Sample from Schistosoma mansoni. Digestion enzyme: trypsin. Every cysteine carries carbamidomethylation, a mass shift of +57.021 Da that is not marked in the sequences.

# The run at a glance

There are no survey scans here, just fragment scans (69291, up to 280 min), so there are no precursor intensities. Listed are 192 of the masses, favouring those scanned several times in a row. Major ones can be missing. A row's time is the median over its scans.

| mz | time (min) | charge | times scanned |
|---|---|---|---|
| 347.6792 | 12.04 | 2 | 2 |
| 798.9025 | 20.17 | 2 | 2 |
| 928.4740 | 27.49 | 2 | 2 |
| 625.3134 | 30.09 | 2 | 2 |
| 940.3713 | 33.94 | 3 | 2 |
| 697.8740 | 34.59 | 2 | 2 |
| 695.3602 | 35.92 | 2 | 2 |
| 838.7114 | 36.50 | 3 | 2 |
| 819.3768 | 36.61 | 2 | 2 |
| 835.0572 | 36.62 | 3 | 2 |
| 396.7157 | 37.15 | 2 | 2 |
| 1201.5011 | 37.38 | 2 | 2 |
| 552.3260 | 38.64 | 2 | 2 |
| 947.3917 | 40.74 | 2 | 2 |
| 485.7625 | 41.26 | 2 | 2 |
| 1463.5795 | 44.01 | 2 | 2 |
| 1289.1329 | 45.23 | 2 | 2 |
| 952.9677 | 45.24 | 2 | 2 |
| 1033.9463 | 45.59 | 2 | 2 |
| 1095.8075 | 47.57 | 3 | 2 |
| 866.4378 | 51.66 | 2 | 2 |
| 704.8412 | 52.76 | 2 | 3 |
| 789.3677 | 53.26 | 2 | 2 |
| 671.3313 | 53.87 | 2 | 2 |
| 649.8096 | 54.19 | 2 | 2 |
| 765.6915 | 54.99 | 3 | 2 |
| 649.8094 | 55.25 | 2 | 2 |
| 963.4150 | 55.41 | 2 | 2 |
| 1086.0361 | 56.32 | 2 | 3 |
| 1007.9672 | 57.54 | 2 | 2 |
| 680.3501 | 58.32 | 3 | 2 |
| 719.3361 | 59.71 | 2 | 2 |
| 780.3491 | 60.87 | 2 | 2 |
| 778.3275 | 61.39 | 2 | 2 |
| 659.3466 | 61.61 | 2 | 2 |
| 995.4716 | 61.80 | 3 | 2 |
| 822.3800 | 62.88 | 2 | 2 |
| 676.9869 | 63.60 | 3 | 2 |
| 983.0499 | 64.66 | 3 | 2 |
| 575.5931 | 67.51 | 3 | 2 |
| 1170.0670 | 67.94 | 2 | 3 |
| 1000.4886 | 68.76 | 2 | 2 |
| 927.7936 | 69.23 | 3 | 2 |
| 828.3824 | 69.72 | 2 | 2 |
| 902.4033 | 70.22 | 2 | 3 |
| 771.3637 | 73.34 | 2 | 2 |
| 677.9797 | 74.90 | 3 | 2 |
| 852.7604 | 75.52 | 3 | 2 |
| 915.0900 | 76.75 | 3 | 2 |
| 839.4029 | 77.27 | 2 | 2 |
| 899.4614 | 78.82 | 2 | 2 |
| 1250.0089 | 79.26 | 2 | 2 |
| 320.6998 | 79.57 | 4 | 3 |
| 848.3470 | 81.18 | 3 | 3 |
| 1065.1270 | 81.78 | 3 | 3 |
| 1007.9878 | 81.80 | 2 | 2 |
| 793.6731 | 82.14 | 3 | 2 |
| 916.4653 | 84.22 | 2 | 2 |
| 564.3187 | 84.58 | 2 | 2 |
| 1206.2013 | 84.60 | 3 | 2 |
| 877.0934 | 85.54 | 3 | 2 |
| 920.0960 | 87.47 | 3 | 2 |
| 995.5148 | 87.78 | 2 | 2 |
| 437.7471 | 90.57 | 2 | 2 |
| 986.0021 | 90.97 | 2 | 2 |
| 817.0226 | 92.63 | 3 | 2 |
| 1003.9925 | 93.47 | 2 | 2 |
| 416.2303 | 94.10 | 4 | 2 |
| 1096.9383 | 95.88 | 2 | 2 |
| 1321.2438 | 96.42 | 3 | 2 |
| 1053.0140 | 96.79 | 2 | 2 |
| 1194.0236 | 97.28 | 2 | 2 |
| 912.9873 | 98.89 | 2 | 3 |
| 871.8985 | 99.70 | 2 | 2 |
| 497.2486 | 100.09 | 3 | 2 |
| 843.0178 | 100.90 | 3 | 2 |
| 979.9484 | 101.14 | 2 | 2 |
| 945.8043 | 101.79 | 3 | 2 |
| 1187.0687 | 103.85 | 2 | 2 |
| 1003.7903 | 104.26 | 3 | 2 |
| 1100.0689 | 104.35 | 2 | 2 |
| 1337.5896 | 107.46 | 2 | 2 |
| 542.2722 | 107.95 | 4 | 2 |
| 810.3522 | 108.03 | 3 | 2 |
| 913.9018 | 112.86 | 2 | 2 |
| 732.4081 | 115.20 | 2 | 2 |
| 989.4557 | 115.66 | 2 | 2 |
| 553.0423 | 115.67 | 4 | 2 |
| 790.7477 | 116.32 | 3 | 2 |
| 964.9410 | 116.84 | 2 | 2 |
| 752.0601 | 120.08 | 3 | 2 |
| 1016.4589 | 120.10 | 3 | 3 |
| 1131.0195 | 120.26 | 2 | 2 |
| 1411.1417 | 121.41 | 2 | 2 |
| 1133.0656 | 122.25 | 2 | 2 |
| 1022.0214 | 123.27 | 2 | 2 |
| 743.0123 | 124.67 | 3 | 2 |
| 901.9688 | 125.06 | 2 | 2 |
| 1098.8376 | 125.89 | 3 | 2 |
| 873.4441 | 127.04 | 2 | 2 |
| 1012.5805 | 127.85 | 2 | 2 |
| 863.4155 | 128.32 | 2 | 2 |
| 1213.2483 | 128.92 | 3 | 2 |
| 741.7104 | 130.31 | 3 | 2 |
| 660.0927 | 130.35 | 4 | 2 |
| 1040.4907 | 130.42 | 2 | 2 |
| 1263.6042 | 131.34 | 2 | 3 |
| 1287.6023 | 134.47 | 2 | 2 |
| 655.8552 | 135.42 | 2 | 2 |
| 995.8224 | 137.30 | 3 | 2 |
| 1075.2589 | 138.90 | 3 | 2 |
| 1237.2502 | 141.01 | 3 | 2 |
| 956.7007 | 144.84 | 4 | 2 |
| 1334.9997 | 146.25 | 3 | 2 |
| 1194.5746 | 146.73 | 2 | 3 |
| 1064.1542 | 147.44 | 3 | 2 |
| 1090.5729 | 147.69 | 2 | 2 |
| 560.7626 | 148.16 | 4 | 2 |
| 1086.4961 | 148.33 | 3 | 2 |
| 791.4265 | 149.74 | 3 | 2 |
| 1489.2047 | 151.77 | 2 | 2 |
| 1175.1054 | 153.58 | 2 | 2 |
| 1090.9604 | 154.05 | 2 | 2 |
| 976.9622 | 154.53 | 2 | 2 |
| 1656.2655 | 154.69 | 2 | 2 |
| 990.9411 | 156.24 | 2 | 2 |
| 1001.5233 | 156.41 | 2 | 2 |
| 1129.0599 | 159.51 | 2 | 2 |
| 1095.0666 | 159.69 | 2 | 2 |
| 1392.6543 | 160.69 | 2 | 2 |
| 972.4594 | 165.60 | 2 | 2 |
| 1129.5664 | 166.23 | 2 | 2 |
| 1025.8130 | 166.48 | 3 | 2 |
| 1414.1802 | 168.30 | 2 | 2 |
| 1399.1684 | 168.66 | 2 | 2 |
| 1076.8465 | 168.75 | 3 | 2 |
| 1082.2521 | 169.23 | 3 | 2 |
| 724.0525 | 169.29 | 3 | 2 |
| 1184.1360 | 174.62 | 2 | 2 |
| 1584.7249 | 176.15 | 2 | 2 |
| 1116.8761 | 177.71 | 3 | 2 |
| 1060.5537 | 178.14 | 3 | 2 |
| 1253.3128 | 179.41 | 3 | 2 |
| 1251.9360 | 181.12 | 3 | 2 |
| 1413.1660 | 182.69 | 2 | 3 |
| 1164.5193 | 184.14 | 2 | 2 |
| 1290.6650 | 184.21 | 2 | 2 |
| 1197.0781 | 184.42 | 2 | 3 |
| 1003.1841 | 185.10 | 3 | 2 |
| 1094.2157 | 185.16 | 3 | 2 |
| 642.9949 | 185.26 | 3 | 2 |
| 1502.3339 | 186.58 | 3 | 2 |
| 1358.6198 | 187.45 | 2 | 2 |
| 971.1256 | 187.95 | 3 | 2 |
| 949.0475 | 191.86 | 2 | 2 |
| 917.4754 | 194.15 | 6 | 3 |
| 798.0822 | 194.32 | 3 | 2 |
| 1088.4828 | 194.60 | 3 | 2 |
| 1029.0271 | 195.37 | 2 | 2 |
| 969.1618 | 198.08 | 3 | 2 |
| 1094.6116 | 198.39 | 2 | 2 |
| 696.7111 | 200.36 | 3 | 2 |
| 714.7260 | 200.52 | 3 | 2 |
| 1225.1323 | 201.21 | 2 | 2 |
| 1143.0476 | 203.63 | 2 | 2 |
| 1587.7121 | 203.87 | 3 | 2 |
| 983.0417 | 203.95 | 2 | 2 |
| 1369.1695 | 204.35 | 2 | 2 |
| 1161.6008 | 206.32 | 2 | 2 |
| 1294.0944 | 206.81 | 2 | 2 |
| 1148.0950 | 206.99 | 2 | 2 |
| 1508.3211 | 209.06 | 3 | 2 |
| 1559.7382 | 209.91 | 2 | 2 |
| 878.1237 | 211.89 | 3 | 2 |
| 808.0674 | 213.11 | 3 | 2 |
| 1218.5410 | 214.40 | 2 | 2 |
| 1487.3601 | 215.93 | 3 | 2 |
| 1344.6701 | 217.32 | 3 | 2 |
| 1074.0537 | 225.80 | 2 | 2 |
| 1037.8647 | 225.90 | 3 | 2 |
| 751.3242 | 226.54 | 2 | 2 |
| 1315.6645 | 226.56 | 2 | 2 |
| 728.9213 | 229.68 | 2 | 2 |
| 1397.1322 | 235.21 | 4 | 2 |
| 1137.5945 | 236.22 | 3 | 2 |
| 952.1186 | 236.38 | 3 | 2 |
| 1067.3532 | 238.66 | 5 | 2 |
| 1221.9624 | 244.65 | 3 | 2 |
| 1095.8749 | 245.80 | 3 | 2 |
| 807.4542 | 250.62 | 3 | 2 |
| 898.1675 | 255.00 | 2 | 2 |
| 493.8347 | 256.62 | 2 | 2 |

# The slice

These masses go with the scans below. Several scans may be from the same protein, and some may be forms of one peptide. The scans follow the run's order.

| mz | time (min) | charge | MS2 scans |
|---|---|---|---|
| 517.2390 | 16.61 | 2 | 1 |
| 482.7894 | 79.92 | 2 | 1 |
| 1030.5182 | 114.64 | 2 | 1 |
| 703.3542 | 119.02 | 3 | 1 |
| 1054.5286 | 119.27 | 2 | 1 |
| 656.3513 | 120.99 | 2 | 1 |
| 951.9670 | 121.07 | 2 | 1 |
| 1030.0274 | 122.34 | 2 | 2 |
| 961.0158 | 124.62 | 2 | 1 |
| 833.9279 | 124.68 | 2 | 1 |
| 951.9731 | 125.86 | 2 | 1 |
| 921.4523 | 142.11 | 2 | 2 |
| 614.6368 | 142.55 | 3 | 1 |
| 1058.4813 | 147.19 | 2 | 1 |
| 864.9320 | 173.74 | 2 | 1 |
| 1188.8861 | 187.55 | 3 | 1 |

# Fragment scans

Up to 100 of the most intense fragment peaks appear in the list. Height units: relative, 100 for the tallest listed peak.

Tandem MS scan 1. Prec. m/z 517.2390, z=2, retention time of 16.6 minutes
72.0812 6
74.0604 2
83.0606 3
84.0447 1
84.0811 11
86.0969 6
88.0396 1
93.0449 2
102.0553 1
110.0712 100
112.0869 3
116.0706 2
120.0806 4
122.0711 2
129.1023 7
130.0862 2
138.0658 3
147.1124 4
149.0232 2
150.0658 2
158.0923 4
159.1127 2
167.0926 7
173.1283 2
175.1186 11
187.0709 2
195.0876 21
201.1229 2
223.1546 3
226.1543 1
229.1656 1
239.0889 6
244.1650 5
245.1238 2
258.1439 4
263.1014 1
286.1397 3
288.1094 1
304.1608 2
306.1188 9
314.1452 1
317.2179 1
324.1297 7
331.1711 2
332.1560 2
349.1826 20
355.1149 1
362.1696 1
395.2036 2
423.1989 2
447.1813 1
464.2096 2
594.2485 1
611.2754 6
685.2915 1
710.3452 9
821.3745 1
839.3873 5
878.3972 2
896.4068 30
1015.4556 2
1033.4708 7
Peak labels: immonium V = 72.0812; immonium E-H2O = 84.0447; immonium D = 88.0396; immonium E = 102.0553; immonium H = 110.0712; immonium R-NH3 = 112.0869; immonium F = 120.0806; y(1)-NH3 = 158.0923; a(2) = 167.0926; y(1) = 175.1186; int(GE) = 187.0709; b(2) = 195.0876; y(2)-NH3 = 245.1238; int(FD) = 263.1014; int(GEV) = 286.1397; b(3)-H2O = 306.1188; b(3) = 324.1297; y(3)-H2O = 331.1711; y(3)-NH3 = 332.1560; y(3) = 349.1826; int(VFD) = 362.1696; a(4) = 395.2036; b(4) = 423.1989; y(4)-NH3 = 447.1813; y(4) = 464.2096; y(5)-NH3 = 594.2485; y(5) = 611.2754; b(6) = 685.2915; y(6) = 710.3452; y(7)-H2O = 821.3745; y(7) = 839.3873; y(8)-H2O = 878.3972; y(8) = 896.4068; parent = 1033.4708
Ranking: {"HGEVFDSSR": "almost certain"}

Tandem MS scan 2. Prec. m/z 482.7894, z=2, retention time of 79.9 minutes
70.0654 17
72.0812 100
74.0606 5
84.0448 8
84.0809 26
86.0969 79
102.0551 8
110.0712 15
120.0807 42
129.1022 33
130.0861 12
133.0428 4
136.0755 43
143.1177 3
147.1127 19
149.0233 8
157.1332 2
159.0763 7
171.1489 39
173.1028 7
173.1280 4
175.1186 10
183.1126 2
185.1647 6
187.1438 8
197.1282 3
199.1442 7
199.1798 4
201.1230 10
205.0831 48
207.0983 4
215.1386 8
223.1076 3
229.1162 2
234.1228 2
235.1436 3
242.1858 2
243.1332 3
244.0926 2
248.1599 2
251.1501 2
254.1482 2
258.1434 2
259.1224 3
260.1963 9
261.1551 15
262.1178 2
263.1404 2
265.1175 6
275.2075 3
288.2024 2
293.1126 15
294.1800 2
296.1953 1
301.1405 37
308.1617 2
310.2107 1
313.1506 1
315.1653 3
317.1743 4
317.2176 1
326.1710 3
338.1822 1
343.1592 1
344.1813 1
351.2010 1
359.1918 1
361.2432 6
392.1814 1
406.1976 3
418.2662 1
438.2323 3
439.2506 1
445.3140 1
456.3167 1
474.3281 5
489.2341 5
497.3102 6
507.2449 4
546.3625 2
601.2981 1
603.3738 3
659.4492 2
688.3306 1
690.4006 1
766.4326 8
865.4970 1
Peak labels: immonium V = 72.0812; immonium T = 74.0606; immonium E-H2O = 84.0448; immonium K-NH3 = 84.0809; immonium L/I = 86.0969; immonium E = 102.0551; y(1)-H2O = 129.1022; y(1)-NH3 = 130.0861; immonium Y = 136.0755; y(1) = 147.1127; a(2) = 171.1489; int(LT-CO) = 187.1438; int(LT-H2O) = 197.1282; b(2) = 199.1442; int(LT) = 215.1386; int(VY-CO) = 235.1436; y(2)-H2O = 242.1858; int(EL) = 243.1332; y(2) = 260.1963; int(VY) = 263.1404; int(YE-CO) = 265.1175; int(YE) = 293.1126; int(ELT-H2O) = 326.1710; int(ELT) = 344.1813; y(3) = 361.2432; int(VYE) = 392.1814; int(YEL) = 406.1976; y(4)-H2O = 456.3167; y(4) = 474.3281; int(YELT) = 507.2449; y(5) = 603.3738; y(6) = 766.4326; y(7) = 865.4970
Ranking: {"VVYELTLK": "almost certain"}

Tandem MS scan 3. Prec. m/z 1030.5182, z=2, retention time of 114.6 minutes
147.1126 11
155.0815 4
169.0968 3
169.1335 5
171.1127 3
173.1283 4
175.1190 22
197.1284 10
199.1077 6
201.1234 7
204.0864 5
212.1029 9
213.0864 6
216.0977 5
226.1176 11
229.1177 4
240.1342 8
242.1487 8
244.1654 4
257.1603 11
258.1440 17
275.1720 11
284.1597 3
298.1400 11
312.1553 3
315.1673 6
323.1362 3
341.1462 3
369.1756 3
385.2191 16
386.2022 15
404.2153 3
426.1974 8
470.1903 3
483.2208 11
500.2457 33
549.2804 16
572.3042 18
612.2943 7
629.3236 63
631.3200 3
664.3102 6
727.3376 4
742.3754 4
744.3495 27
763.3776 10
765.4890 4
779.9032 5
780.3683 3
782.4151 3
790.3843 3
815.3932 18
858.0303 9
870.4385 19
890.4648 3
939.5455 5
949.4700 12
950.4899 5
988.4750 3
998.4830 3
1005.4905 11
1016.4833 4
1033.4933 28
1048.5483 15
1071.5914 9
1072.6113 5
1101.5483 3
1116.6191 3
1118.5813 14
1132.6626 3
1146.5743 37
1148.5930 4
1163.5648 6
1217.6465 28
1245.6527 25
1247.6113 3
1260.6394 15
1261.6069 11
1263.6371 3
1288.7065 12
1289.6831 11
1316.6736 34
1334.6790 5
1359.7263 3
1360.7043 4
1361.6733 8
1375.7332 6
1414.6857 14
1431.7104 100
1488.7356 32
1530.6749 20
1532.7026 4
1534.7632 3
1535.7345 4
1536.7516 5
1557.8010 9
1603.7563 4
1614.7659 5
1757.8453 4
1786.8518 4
Peak labels: y(1) = 147.1126; int(GP) = 155.0815; int(PA) = 169.0968; int(VA) = 171.1127; int(LD-CO) = 201.1234; int(GPA) = 226.1176; int(LD) = 229.1177; int(LQ) = 242.1487; y(2)-H2O = 257.1603; y(2)-NH3 = 258.1440; y(2) = 275.1720; int(PAE) = 298.1400; int(AN[+0.9840]GP) = 341.1462; b(3) = 385.2191; y(3)-H2O = 386.2022; y(3) = 404.2153; int(PAEQ) = 426.1974; b(4)-NH3 = 483.2208; b(4) = 500.2457; y(5) = 572.3042; y(6)-NH3 = 612.2943; y(6) = 629.3236; y(7)-NH3 = 727.3376; b(6) = 742.3754; y(7) = 744.3495; y(8) = 815.3932; b(7) = 870.4385; b(8)-NH3 = 1016.4833; b(8) = 1033.4933; a(9) = 1118.5813; b(9) = 1146.5743; a(10) = 1217.6465; b(10) = 1245.6527; b(11) = 1316.6736; b(12)-NH3 = 1414.6857; b(12) = 1431.7104; b(13) = 1488.7356
Ranking: {"RLDDELQYIVAN[+0.9840]GPAEQK": "almost certain"}

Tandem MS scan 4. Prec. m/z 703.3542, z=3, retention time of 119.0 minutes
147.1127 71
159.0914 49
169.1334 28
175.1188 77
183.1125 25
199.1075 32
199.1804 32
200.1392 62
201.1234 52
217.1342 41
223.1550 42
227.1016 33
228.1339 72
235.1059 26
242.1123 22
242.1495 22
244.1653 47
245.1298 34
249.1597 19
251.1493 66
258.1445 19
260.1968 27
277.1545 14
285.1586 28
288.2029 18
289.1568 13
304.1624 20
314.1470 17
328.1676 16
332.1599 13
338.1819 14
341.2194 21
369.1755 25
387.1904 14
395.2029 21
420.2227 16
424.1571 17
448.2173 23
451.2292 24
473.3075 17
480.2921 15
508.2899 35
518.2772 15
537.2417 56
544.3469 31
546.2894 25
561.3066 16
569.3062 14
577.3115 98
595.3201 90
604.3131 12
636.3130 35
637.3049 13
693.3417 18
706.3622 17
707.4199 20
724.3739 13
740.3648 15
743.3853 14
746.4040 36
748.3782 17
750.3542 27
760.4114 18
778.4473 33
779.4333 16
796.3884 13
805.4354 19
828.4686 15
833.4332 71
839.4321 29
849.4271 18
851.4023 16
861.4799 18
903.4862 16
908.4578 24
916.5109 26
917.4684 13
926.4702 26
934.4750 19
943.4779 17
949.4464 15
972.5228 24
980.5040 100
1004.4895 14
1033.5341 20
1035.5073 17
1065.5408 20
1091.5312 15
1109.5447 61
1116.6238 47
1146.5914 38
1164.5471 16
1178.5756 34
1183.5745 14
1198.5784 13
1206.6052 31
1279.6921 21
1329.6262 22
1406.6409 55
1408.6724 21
Peak labels: y(1) = 147.1127; a(2) = 223.1550; b(2) = 251.1493; int(LSG) = 258.1445; y(2) = 260.1968; b(6)-H2O^2 = 289.1568; int(SPF-H2O) = 314.1470; int(SPF) = 332.1599; b(3) = 338.1819; b(4) = 395.2029; b(8)^2 = 420.2227; int(YANV) = 448.2173; y(4) = 473.3075; a(5) = 480.2921; b(5) = 508.2899; y(5) = 544.3469; b(6)-H2O = 577.3115; b(6) = 595.3201; y(7) = 778.4473; b(8) = 839.4321; y(8)-CH4SO = 861.4799; b(9)-H2O = 908.4578; b(9) = 926.4702; b(11) = 1183.5745
Ranking: {"HLSGISPFSEQM[+15.9949]AYANVLK": "almost certain"}

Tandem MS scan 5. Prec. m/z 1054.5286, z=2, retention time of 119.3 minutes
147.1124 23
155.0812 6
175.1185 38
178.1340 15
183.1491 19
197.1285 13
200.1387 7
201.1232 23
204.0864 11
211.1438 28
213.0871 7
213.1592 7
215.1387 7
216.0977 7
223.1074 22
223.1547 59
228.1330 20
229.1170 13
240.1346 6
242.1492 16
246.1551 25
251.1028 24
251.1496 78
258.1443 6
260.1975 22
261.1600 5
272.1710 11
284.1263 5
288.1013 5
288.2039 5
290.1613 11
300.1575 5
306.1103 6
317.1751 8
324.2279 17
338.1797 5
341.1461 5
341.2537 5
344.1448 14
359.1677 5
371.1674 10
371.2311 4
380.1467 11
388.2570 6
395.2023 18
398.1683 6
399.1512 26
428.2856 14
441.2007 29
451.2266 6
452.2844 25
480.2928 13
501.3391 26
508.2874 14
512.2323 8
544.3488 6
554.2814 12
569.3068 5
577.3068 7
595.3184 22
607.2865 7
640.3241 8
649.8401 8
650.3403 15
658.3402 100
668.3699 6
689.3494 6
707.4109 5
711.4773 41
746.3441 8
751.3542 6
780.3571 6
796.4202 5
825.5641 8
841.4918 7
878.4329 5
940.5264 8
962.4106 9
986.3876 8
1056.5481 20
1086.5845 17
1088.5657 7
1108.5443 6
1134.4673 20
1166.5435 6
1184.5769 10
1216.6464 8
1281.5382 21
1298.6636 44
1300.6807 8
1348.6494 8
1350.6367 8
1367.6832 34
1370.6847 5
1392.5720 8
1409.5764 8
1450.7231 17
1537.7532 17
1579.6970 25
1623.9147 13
The same neutral mass as scan 4, in a different charge state and at about the same time. The peaks in common include scan 4's b(2), b(3), b(4), b(5), b(6), y(1), y(2) and y(5).
Peak labels: y(1) = 147.1124; a(2) = 223.1547; b(2) = 251.1496; y(2) = 260.1975; b(3) = 338.1797; y(3)-H2O = 341.2537; b(4) = 395.2023; a(5) = 480.2928; b(5) = 508.2874; y(5) = 544.3488; b(6)-H2O = 577.3068; b(6) = 595.3184; y(6) = 707.4109; b(11)-NH3 = 1166.5435
Ranking: {"HLSGISPFSEQM[+15.9949]AYANVLK": "almost certain"}

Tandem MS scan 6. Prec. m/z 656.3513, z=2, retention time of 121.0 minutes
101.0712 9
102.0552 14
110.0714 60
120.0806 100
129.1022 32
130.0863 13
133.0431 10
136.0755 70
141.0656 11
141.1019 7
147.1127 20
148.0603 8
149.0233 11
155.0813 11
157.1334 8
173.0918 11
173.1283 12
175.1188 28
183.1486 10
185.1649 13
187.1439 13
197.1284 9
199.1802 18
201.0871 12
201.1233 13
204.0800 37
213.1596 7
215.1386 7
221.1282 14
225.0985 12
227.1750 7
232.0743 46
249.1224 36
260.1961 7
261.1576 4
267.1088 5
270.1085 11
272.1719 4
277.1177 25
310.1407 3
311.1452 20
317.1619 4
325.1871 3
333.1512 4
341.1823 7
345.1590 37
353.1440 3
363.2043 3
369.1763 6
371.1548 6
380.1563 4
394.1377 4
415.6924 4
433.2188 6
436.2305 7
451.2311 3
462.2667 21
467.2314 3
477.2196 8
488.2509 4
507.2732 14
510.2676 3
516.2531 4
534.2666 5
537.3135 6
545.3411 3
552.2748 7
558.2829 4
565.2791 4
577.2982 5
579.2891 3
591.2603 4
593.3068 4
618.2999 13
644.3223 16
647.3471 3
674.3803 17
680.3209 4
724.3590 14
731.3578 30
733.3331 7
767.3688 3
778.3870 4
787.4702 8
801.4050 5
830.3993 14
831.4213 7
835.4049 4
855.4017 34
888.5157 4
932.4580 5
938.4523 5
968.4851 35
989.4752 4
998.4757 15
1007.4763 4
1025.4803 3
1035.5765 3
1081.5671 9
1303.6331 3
Peak labels: immonium E = 102.0552; immonium F = 120.0806; y(1)-H2O = 129.1022; y(1)-NH3 = 130.0863; y(1) = 147.1127; a(2) = 249.1224; y(2) = 260.1961; b(2) = 277.1177; parent-H2O^2 = 647.3471; y(7) = 674.3803; y(8) = 787.4702; y(9) = 888.5157; y(10) = 1035.5765
Ranking: {"FEFTIGNGSVIK": "almost certain"}

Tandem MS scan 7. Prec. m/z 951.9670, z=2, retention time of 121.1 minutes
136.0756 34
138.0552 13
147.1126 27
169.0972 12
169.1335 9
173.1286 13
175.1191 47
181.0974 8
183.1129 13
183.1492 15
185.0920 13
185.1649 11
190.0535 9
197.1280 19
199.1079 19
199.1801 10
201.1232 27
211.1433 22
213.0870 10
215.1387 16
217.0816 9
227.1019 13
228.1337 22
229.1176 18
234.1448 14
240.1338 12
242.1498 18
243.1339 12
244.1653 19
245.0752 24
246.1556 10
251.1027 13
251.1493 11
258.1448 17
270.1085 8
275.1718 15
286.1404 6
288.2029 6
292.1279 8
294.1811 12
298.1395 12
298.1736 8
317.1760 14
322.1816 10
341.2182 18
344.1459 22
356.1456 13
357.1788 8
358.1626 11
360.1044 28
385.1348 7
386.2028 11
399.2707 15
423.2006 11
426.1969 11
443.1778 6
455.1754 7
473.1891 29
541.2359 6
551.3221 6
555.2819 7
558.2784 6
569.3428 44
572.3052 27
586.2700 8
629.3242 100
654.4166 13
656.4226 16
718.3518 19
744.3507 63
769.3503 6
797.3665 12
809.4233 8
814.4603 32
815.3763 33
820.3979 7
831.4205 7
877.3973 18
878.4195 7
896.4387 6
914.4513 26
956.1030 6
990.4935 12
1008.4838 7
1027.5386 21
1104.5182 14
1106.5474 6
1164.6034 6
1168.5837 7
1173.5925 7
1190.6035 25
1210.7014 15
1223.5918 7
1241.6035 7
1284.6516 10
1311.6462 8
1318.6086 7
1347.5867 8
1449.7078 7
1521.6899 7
Compared with scan 3, the neutral mass is about 157.10 Da lighter. Shared peaks include that scan's y(1), y(2), y(5) and y(6).
Peak labels: immonium Y = 136.0756; y(1) = 147.1126; a(2) = 201.1232; b(2) = 229.1176; y(2)-NH3 = 258.1448; y(2) = 275.1718; int(PAE) = 298.1395; b(3) = 344.1459; int(DEL) = 358.1626; int(DDE) = 360.1044; y(3)-H2O = 386.2028; int(PAEQ) = 426.1969; b(4)-H2O = 455.1754; b(4) = 473.1891; y(5)-NH3 = 555.2819; a(5) = 558.2784; y(5) = 572.3052; b(5) = 586.2700; y(6) = 629.3242; y(8)-NH3 = 797.3665; b(7) = 877.3973; y(9)-NH3 = 896.4387; b(8) = 990.4935
Ranking: {"LDDELQYIVANGPAEQK": "highly likely"}

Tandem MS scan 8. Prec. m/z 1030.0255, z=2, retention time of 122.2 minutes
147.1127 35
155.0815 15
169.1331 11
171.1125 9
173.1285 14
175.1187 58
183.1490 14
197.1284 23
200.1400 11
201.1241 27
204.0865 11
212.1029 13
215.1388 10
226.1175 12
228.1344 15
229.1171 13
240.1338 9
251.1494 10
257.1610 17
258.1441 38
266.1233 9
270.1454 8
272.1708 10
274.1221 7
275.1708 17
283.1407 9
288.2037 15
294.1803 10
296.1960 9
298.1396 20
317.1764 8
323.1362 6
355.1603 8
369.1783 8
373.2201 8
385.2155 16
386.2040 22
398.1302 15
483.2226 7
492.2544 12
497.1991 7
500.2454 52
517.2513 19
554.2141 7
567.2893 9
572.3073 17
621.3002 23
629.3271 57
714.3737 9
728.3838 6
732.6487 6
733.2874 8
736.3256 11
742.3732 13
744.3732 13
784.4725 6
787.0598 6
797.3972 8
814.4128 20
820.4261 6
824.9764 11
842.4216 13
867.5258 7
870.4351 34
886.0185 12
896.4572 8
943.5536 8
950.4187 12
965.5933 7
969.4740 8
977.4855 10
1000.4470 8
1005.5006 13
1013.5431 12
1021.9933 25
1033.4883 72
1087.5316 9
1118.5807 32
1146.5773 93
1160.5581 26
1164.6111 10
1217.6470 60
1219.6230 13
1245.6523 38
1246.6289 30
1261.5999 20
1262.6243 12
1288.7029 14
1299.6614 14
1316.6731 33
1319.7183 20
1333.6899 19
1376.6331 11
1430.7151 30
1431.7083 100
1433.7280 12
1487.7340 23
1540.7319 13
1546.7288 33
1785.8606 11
Compared with scan 3, the neutral mass is about 0.99 Da lighter. Recurring here: scan 3's b(8), b(9), b(10), b(11), y(1), y(2), y(5) and y(6). Moved by the same mass: scan 3's b(12) to 1430.7151, b(13) to 1487.7340, y(8) to 814.4128.
Peak labels: y(1) = 147.1127; int(GPA) = 226.1175; y(2)-H2O = 257.1610; y(2)-NH3 = 258.1441; y(2) = 275.1708; int(PAE) = 298.1396; int(GPAE) = 355.1603; b(3) = 385.2155; y(3)-H2O = 386.2040; b(4)-NH3 = 483.2226; b(4) = 500.2454; y(5) = 572.3073; y(6) = 629.3271; a(6) = 714.3737; b(6) = 742.3732; b(13)^2 = 744.3732; y(8) = 814.4128; b(7) = 870.4351; y(9)-NH3 = 896.4572; a(8) = 1005.5006; b(8) = 1033.4883; a(9) = 1118.5807; b(9) = 1146.5773; a(10) = 1217.6470; b(10) = 1245.6523; b(11)-NH3 = 1299.6614; b(11) = 1316.6731; b(12) = 1430.7151; b(13) = 1487.7340
Ranking: {"RLDDELQYIVANGPAEQK": "almost certain"}

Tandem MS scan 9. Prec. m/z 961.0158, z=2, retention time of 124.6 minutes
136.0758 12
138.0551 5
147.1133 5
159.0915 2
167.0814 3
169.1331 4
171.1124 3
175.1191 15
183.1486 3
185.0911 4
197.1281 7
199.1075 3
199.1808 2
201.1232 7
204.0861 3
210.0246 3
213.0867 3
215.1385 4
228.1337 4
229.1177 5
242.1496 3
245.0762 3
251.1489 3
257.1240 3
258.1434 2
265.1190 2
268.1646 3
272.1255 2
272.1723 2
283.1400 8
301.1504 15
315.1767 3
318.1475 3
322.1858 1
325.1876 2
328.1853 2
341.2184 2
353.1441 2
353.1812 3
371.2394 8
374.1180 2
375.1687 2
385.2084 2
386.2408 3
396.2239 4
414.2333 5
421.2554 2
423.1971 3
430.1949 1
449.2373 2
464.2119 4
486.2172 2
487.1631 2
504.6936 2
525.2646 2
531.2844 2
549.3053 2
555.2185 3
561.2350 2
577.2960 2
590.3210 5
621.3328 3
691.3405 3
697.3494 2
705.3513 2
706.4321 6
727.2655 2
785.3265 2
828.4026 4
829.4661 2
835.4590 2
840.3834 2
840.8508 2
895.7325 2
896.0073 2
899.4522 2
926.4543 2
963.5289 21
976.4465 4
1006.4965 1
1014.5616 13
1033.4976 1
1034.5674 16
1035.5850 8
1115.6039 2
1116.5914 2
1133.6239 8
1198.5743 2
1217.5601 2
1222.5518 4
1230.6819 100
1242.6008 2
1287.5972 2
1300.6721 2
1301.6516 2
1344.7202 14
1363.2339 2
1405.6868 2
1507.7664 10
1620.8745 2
Peak labels: immonium Y = 136.0758; int(PV-CO) = 169.1331; int(VA) = 171.1124; y(1) = 175.1191; int(PV) = 197.1281; int(DI-CO) = 201.1232; int(TI) = 215.1385; int(VAG) = 228.1337; int(DI) = 229.1177; int(PVA) = 268.1646; int(AEA) = 272.1255; b(3)-H2O = 283.1400; b(3) = 301.1504; y(2) = 322.1858; int(PVAG) = 325.1876; int(YNP) = 375.1687; a(4) = 386.2408; b(4)-H2O = 396.2239; b(4) = 414.2333; y(3) = 421.2554; int(PVAGAE) = 525.2646; a(5) = 549.3053; b(5) = 577.2960; b(6) = 691.3405; y(6) = 706.4321; y(7) = 835.4590; y(9) = 963.5289; y(10) = 1034.5674; y(11)-H2O = 1115.6039; y(11)-NH3 = 1116.5914; y(11) = 1133.6239; b(12)-NH3 = 1198.5743; y(12) = 1230.6819; y(13) = 1344.7202; y(14) = 1507.7664; y(15) = 1620.8745
Ranking: {"GKDIYNPVAGAEATIVFR": "almost certain"}

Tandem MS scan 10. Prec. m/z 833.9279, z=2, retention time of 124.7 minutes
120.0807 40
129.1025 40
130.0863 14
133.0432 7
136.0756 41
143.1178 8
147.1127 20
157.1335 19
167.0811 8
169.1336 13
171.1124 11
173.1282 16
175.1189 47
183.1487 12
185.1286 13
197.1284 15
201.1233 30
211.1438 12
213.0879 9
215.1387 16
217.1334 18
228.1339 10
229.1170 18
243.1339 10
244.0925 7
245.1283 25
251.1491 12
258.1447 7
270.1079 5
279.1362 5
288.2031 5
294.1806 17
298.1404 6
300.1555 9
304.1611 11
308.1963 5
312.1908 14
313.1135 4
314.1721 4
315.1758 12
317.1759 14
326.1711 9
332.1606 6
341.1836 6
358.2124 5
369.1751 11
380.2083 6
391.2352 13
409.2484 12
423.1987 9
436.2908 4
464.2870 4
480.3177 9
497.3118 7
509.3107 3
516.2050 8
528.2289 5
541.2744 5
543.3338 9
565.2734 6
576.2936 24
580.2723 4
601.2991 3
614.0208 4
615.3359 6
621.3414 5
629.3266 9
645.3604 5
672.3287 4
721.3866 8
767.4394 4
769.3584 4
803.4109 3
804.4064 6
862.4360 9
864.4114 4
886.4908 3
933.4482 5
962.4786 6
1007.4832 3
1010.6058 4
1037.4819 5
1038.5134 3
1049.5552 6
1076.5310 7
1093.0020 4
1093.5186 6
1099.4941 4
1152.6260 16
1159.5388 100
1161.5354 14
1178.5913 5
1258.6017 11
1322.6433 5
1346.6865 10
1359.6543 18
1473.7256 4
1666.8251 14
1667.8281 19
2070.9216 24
Peak labels: immonium C(cam) = 133.0432; y(1) = 175.1189; y(2) = 288.2031; int(PLT-H2O) = 294.1806; b(3) = 308.1963; int(PLT) = 312.1908; int(VPE) = 326.1711; b(4)-H2O = 391.2352; b(4) = 409.2484; y(4) = 576.2936; y(9)^2 = 580.2723; y(6) = 804.4064; y(7) = 933.4482; y(9) = 1159.5388; y(10) = 1258.6017; y(11) = 1359.6543
Ranking: {"PPLTVPEELDQCLR": "almost certain"}

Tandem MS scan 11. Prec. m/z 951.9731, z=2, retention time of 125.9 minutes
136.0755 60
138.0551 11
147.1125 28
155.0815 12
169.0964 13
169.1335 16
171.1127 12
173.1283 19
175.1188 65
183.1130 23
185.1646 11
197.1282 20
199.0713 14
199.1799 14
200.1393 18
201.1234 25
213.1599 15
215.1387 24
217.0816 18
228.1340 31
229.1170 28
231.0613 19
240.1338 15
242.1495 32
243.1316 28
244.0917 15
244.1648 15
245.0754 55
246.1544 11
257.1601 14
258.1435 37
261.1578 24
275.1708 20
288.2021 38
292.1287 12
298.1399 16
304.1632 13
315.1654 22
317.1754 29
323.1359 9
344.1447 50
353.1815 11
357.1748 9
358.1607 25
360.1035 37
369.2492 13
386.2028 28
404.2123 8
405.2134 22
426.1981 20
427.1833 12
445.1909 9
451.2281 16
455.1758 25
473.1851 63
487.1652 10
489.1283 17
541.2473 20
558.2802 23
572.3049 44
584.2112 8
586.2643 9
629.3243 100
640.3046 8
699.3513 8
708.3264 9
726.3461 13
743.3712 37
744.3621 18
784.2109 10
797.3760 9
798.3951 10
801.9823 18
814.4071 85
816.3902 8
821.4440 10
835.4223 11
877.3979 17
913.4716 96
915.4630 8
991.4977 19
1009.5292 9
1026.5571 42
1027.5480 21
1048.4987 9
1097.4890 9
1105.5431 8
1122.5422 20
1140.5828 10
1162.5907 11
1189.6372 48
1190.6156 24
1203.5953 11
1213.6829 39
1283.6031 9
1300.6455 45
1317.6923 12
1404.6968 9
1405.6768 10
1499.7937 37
The same precursor as scan 7, but 5 min later. Recurring here: scan 7's b(3), b(4), b(5), b(7), y(1), y(2), y(5) and y(6).
Peak labels: immonium Y = 136.0755; y(1) = 147.1125; int(GP) = 155.0815; int(PA) = 169.0964; int(VA) = 171.1127; int(IV-CO) = 185.1646; a(2) = 201.1234; int(IV) = 213.1599; int(EL-CO) = 215.1387; int(DE-CO) = 217.0816; b(2) = 229.1170; int(DD) = 231.0613; int(LQ) = 242.1495; int(EL) = 243.1316; int(DE) = 245.0754; y(2)-H2O = 257.1601; y(2)-NH3 = 258.1435; y(2) = 275.1708; int(QY) = 292.1287; int(PAE) = 298.1399; b(3) = 344.1447; int(DEL) = 358.1607; int(DDE) = 360.1035; y(3)-H2O = 386.2028; y(3) = 404.2123; int(LQY) = 405.2134; int(PAEQ) = 426.1981; a(4) = 445.1909; b(4)-H2O = 455.1758; b(4) = 473.1851; a(5) = 558.2802; y(5) = 572.3049; b(5) = 586.2643; y(6) = 629.3243; y(7)-NH3 = 726.3461; y(7) = 743.3712; y(8)-NH3 = 797.3760; y(8) = 814.4071; b(7) = 877.3979; y(9) = 913.4716; y(10)-NH3 = 1009.5292; y(10) = 1026.5571; y(11) = 1189.6372; y(12)-NH3 = 1300.6455; y(12) = 1317.6923
Ranking: {"LDDELQYIVANGPAEQK": "almost certain"}

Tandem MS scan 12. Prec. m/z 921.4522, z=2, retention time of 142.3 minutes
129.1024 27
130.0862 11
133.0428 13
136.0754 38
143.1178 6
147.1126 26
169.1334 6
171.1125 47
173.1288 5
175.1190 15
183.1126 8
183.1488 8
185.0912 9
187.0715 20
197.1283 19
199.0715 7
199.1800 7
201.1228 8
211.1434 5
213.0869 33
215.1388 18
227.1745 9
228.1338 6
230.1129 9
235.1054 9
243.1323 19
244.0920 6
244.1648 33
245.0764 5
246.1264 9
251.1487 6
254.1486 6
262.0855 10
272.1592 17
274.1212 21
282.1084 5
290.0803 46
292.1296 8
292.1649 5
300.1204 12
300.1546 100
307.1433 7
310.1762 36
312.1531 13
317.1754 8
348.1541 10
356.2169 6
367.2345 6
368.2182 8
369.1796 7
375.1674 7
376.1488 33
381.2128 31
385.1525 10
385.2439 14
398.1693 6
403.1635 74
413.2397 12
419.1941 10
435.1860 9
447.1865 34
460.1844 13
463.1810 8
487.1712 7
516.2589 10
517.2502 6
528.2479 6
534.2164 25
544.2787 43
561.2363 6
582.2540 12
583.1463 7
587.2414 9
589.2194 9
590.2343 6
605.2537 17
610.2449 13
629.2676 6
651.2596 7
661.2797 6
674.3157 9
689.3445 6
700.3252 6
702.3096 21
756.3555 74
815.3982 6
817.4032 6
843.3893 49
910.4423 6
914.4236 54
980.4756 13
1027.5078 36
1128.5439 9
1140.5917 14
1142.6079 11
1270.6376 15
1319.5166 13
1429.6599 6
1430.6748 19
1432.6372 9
Peak labels: y(1)-H2O = 129.1024; y(1)-NH3 = 130.0862; immonium C(cam) = 133.0428; immonium Y = 136.0754; a(2) = 143.1178; y(1) = 147.1126; b(2) = 171.1125; a(3) = 272.1592; int(SPD-H2O) = 282.1084; y(2)-H2O = 292.1649; int(SPD) = 300.1204; b(3) = 300.1546; y(2) = 310.1762; int(ELI) = 356.2169; int(PDY) = 376.1488; y(3) = 381.2128; int(EIC-H2O) = 385.1525; a(4) = 385.2439; int(YAY) = 398.1693; int(EIC) = 403.1635; b(4) = 413.2397; int(PDYA) = 447.1865; int(GEIC) = 460.1844; int(SPDY) = 463.1810; y(4) = 544.2787; a(6) = 674.3157; b(6) = 702.3096; y(6) = 756.3555; b(7) = 815.3982; y(7) = 843.3893; y(8) = 914.4236; y(9) = 1027.5078; y(10) = 1140.5917; y(12) = 1429.6599
Ranking: {"LGEICELIASPDYAYK": "almost certain"}

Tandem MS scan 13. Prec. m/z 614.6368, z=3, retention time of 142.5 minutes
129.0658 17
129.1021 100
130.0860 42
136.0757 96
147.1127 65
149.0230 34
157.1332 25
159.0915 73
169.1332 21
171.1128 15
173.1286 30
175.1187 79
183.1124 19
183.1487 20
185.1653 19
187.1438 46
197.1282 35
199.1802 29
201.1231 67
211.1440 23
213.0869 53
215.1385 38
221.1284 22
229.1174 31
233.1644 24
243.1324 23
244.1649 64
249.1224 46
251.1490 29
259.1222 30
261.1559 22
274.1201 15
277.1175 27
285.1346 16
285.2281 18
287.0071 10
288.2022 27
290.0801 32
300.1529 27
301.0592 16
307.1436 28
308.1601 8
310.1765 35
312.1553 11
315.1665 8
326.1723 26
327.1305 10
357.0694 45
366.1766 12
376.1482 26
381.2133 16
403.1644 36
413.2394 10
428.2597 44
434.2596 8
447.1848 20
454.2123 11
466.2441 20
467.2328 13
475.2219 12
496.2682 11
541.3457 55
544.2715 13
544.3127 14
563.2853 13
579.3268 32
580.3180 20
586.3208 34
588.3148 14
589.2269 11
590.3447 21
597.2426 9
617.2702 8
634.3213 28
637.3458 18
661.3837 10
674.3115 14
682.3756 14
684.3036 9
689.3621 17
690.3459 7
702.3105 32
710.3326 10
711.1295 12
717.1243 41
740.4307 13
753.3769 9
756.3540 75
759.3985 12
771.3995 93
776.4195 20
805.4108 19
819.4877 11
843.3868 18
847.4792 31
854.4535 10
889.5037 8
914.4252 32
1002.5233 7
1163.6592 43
The same neutral mass as scan 12, at another charge and at about the same time. The peaks in common include scan 12's b(6), y(1), y(2), y(3), y(4), y(6), y(7) and y(8).
Peak labels: y(1)-H2O = 129.1021; y(1)-NH3 = 130.0860; immonium Y = 136.0757; y(1) = 147.1127; b(2) = 171.1128; b(3) = 300.1529; y(2) = 310.1765; y(3) = 381.2133; b(4) = 413.2394; y(4) = 544.2715; b(6)-H2O = 684.3036; b(6) = 702.3105; y(6) = 756.3540; y(7) = 843.3868; y(8) = 914.4252
Ranking: {"LGEICELIASPDYAYK": "almost certain"}

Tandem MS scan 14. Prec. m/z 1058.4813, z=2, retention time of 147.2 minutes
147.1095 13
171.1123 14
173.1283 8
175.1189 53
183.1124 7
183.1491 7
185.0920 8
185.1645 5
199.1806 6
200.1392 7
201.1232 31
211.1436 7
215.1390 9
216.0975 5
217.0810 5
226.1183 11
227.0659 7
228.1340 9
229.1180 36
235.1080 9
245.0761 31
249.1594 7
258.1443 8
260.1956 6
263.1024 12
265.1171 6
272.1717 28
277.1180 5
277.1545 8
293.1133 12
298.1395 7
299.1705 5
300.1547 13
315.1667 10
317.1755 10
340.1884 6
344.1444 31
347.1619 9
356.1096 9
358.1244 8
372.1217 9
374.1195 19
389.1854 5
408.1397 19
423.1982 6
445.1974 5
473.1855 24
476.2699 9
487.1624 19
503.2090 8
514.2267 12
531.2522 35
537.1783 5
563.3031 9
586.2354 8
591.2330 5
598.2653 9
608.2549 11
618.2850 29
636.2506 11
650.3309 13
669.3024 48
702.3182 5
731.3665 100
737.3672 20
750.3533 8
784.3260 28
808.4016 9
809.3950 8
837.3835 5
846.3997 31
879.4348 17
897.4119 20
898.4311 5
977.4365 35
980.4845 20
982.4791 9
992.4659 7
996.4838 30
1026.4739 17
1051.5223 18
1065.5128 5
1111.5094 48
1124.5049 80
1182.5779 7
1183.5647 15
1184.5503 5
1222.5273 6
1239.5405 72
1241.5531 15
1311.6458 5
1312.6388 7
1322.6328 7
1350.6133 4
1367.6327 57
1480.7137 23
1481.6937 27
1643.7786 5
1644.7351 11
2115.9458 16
Peak labels: y(1) = 175.1189; int(SP) = 185.0920; a(2) = 201.1232; int(ED-CO) = 217.0810; int(ED-H2O) = 227.0659; b(2) = 229.1180; int(DF-CO) = 235.1080; int(ED) = 245.0761; int(YL-CO) = 249.1594; int(DF) = 263.1024; int(EY-CO) = 265.1171; int(YL) = 277.1545; int(EY) = 293.1133; b(3) = 344.1444; y(3) = 347.1619; int(EDE-H2O) = 356.1096; int(EDE) = 374.1195; int(DEY) = 408.1397; b(4) = 473.1855; y(5)-NH3 = 514.2267; y(5) = 531.2522; a(5) = 608.2549; y(6) = 618.2850; b(5) = 636.2506; y(7) = 731.3665; y(8) = 846.3997; y(9) = 977.4365; b(8) = 992.4659; y(10) = 1124.5049; y(11) = 1239.5405; y(12)-NH3 = 1350.6133; y(12) = 1367.6327; y(13) = 1480.7137; y(14) = 1643.7786; parent = 2115.9458
Ranking: {"VEDEYLKDFMDLSPSGDR": "almost certain"}

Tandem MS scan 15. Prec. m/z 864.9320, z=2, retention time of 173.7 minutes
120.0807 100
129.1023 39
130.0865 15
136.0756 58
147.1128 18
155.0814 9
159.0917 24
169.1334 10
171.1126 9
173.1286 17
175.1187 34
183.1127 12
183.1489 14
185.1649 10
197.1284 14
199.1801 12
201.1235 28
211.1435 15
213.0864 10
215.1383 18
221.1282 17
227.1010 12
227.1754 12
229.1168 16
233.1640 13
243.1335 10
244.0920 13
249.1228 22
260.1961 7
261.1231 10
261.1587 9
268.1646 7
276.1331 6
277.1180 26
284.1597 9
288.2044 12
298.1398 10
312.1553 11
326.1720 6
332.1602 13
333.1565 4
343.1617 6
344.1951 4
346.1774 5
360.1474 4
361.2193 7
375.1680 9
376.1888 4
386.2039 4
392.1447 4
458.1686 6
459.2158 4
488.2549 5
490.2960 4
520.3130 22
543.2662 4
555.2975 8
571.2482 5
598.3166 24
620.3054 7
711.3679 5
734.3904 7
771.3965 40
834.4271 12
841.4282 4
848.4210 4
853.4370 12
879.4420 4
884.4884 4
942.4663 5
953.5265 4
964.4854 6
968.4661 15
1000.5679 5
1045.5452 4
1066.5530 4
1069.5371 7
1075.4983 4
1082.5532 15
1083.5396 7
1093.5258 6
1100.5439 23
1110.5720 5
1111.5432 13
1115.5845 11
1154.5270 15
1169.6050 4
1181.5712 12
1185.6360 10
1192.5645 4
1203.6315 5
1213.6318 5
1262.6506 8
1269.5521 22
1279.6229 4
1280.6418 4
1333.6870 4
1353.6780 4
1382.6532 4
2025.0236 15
Peak labels: immonium F = 120.0807; y(1) = 175.1187; a(2) = 249.1228; b(2) = 277.1180; y(3)-NH3 = 344.1951; y(3) = 361.2193; b(3) = 376.1888; y(4)-NH3 = 459.2158; y(6) = 620.3054; y(8) = 834.4271; y(10)-NH3 = 1093.5258
Ranking: {"FEVELFETLGSDVSR as its M+1 isotope": "less likely"}

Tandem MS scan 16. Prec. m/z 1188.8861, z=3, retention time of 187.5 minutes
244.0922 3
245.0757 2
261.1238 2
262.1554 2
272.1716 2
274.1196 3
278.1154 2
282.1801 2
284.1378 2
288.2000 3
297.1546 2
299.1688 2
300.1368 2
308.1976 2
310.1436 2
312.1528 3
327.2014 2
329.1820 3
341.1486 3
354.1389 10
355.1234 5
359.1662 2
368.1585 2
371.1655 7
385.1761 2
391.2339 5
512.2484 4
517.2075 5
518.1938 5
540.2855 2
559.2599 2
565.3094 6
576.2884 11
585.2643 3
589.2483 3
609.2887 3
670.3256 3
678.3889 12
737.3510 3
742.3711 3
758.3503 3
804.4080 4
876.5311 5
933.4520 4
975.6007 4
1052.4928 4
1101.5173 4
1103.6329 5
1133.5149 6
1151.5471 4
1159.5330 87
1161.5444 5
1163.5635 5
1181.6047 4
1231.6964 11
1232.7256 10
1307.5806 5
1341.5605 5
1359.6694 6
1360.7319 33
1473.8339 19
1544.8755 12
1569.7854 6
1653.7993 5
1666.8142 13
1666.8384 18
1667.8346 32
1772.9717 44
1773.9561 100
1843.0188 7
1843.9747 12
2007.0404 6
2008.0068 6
Compared with scan 10, the neutral mass is about 1897.80 Da heavier. Recurring here: that scan's y(2), y(4), y(6), y(7), y(9) and y(11).
Peak labels: y(2) = 288.2000; int(PPL) = 308.1976; b(3)-NH3 = 312.1528; b(3) = 329.1820; int(LDQC) = 517.2075; y(4)-NH3 = 559.2599; y(4) = 576.2884; y(6) = 804.4080; y(7) = 933.4520; y(9) = 1159.5330; y(11) = 1359.6694; y(13) = 1569.7854; y(14) = 1666.8384; y(14) isotope = 1667.8346
Ranking: {"NLTDSTEDVEVTYCVGDPPLTVPEELDQCLR": "highly likely"}

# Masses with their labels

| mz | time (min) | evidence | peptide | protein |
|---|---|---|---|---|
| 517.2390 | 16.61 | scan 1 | HGEVFDSSR | peptidylprolyl isomerase (G4VD59) |
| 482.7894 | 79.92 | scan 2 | VVYELTLK | peptidylprolyl isomerase (G4VD59) |
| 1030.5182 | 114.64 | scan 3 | RLDDELQYIVAN[+0.9840]GPAEQK | peptidylprolyl isomerase (G4VD59) |
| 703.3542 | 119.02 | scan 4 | HLSGISPFSEQM[+15.9949]AYANVLK | peptidylprolyl isomerase (G4VD59) |
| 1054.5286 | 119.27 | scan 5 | HLSGISPFSEQM[+15.9949]AYANVLK | peptidylprolyl isomerase (G4VD59) |
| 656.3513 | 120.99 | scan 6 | FEFTIGNGSVIK | peptidylprolyl isomerase (G4VD59) |
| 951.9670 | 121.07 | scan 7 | LDDELQYIVANGPAEQK | peptidylprolyl isomerase (G4VD59) |
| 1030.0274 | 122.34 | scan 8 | RLDDELQYIVANGPAEQK | peptidylprolyl isomerase (G4VD59) |
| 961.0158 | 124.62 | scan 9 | GKDIYNPVAGAEATIVFR | peptidylprolyl isomerase (G4VD59) |
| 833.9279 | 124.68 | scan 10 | PPLTVPEELDQCLR | peptidylprolyl isomerase (G4VD59) |
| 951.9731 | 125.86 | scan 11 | LDDELQYIVANGPAEQK | peptidylprolyl isomerase (G4VD59) |
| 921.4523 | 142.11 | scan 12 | LGEICELIASPDYAYK | peptidylprolyl isomerase (G4VD59) |
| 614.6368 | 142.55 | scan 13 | LGEICELIASPDYAYK | peptidylprolyl isomerase (G4VD59) |
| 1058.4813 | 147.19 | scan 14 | VEDEYLKDFMDLSPSGDR | peptidylprolyl isomerase (G4VD59) |
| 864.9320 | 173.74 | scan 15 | FEVELFETLGSDVSR as its M+1 isotope (only a guess) | peptidylprolyl isomerase (G4VD59), if the peptide is right |
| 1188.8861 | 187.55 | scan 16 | NLTDSTEDVEVTYCVGDPPLTVPEELDQCLR | peptidylprolyl isomerase (G4VD59) |

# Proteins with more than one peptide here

- Scans 1, 2, 3, 4, 5, 6, 7, 8, 9, 10, 11, 12, 13, 14 and 16: 11 peptides of peptidylprolyl isomerase (G4VD59). These scans cover residues 15-32, 68-76, 82-93, 104-119, 154-202, 230-237, 244-262 and 283-300 of its 430 residues. Scan 15 may belong here too.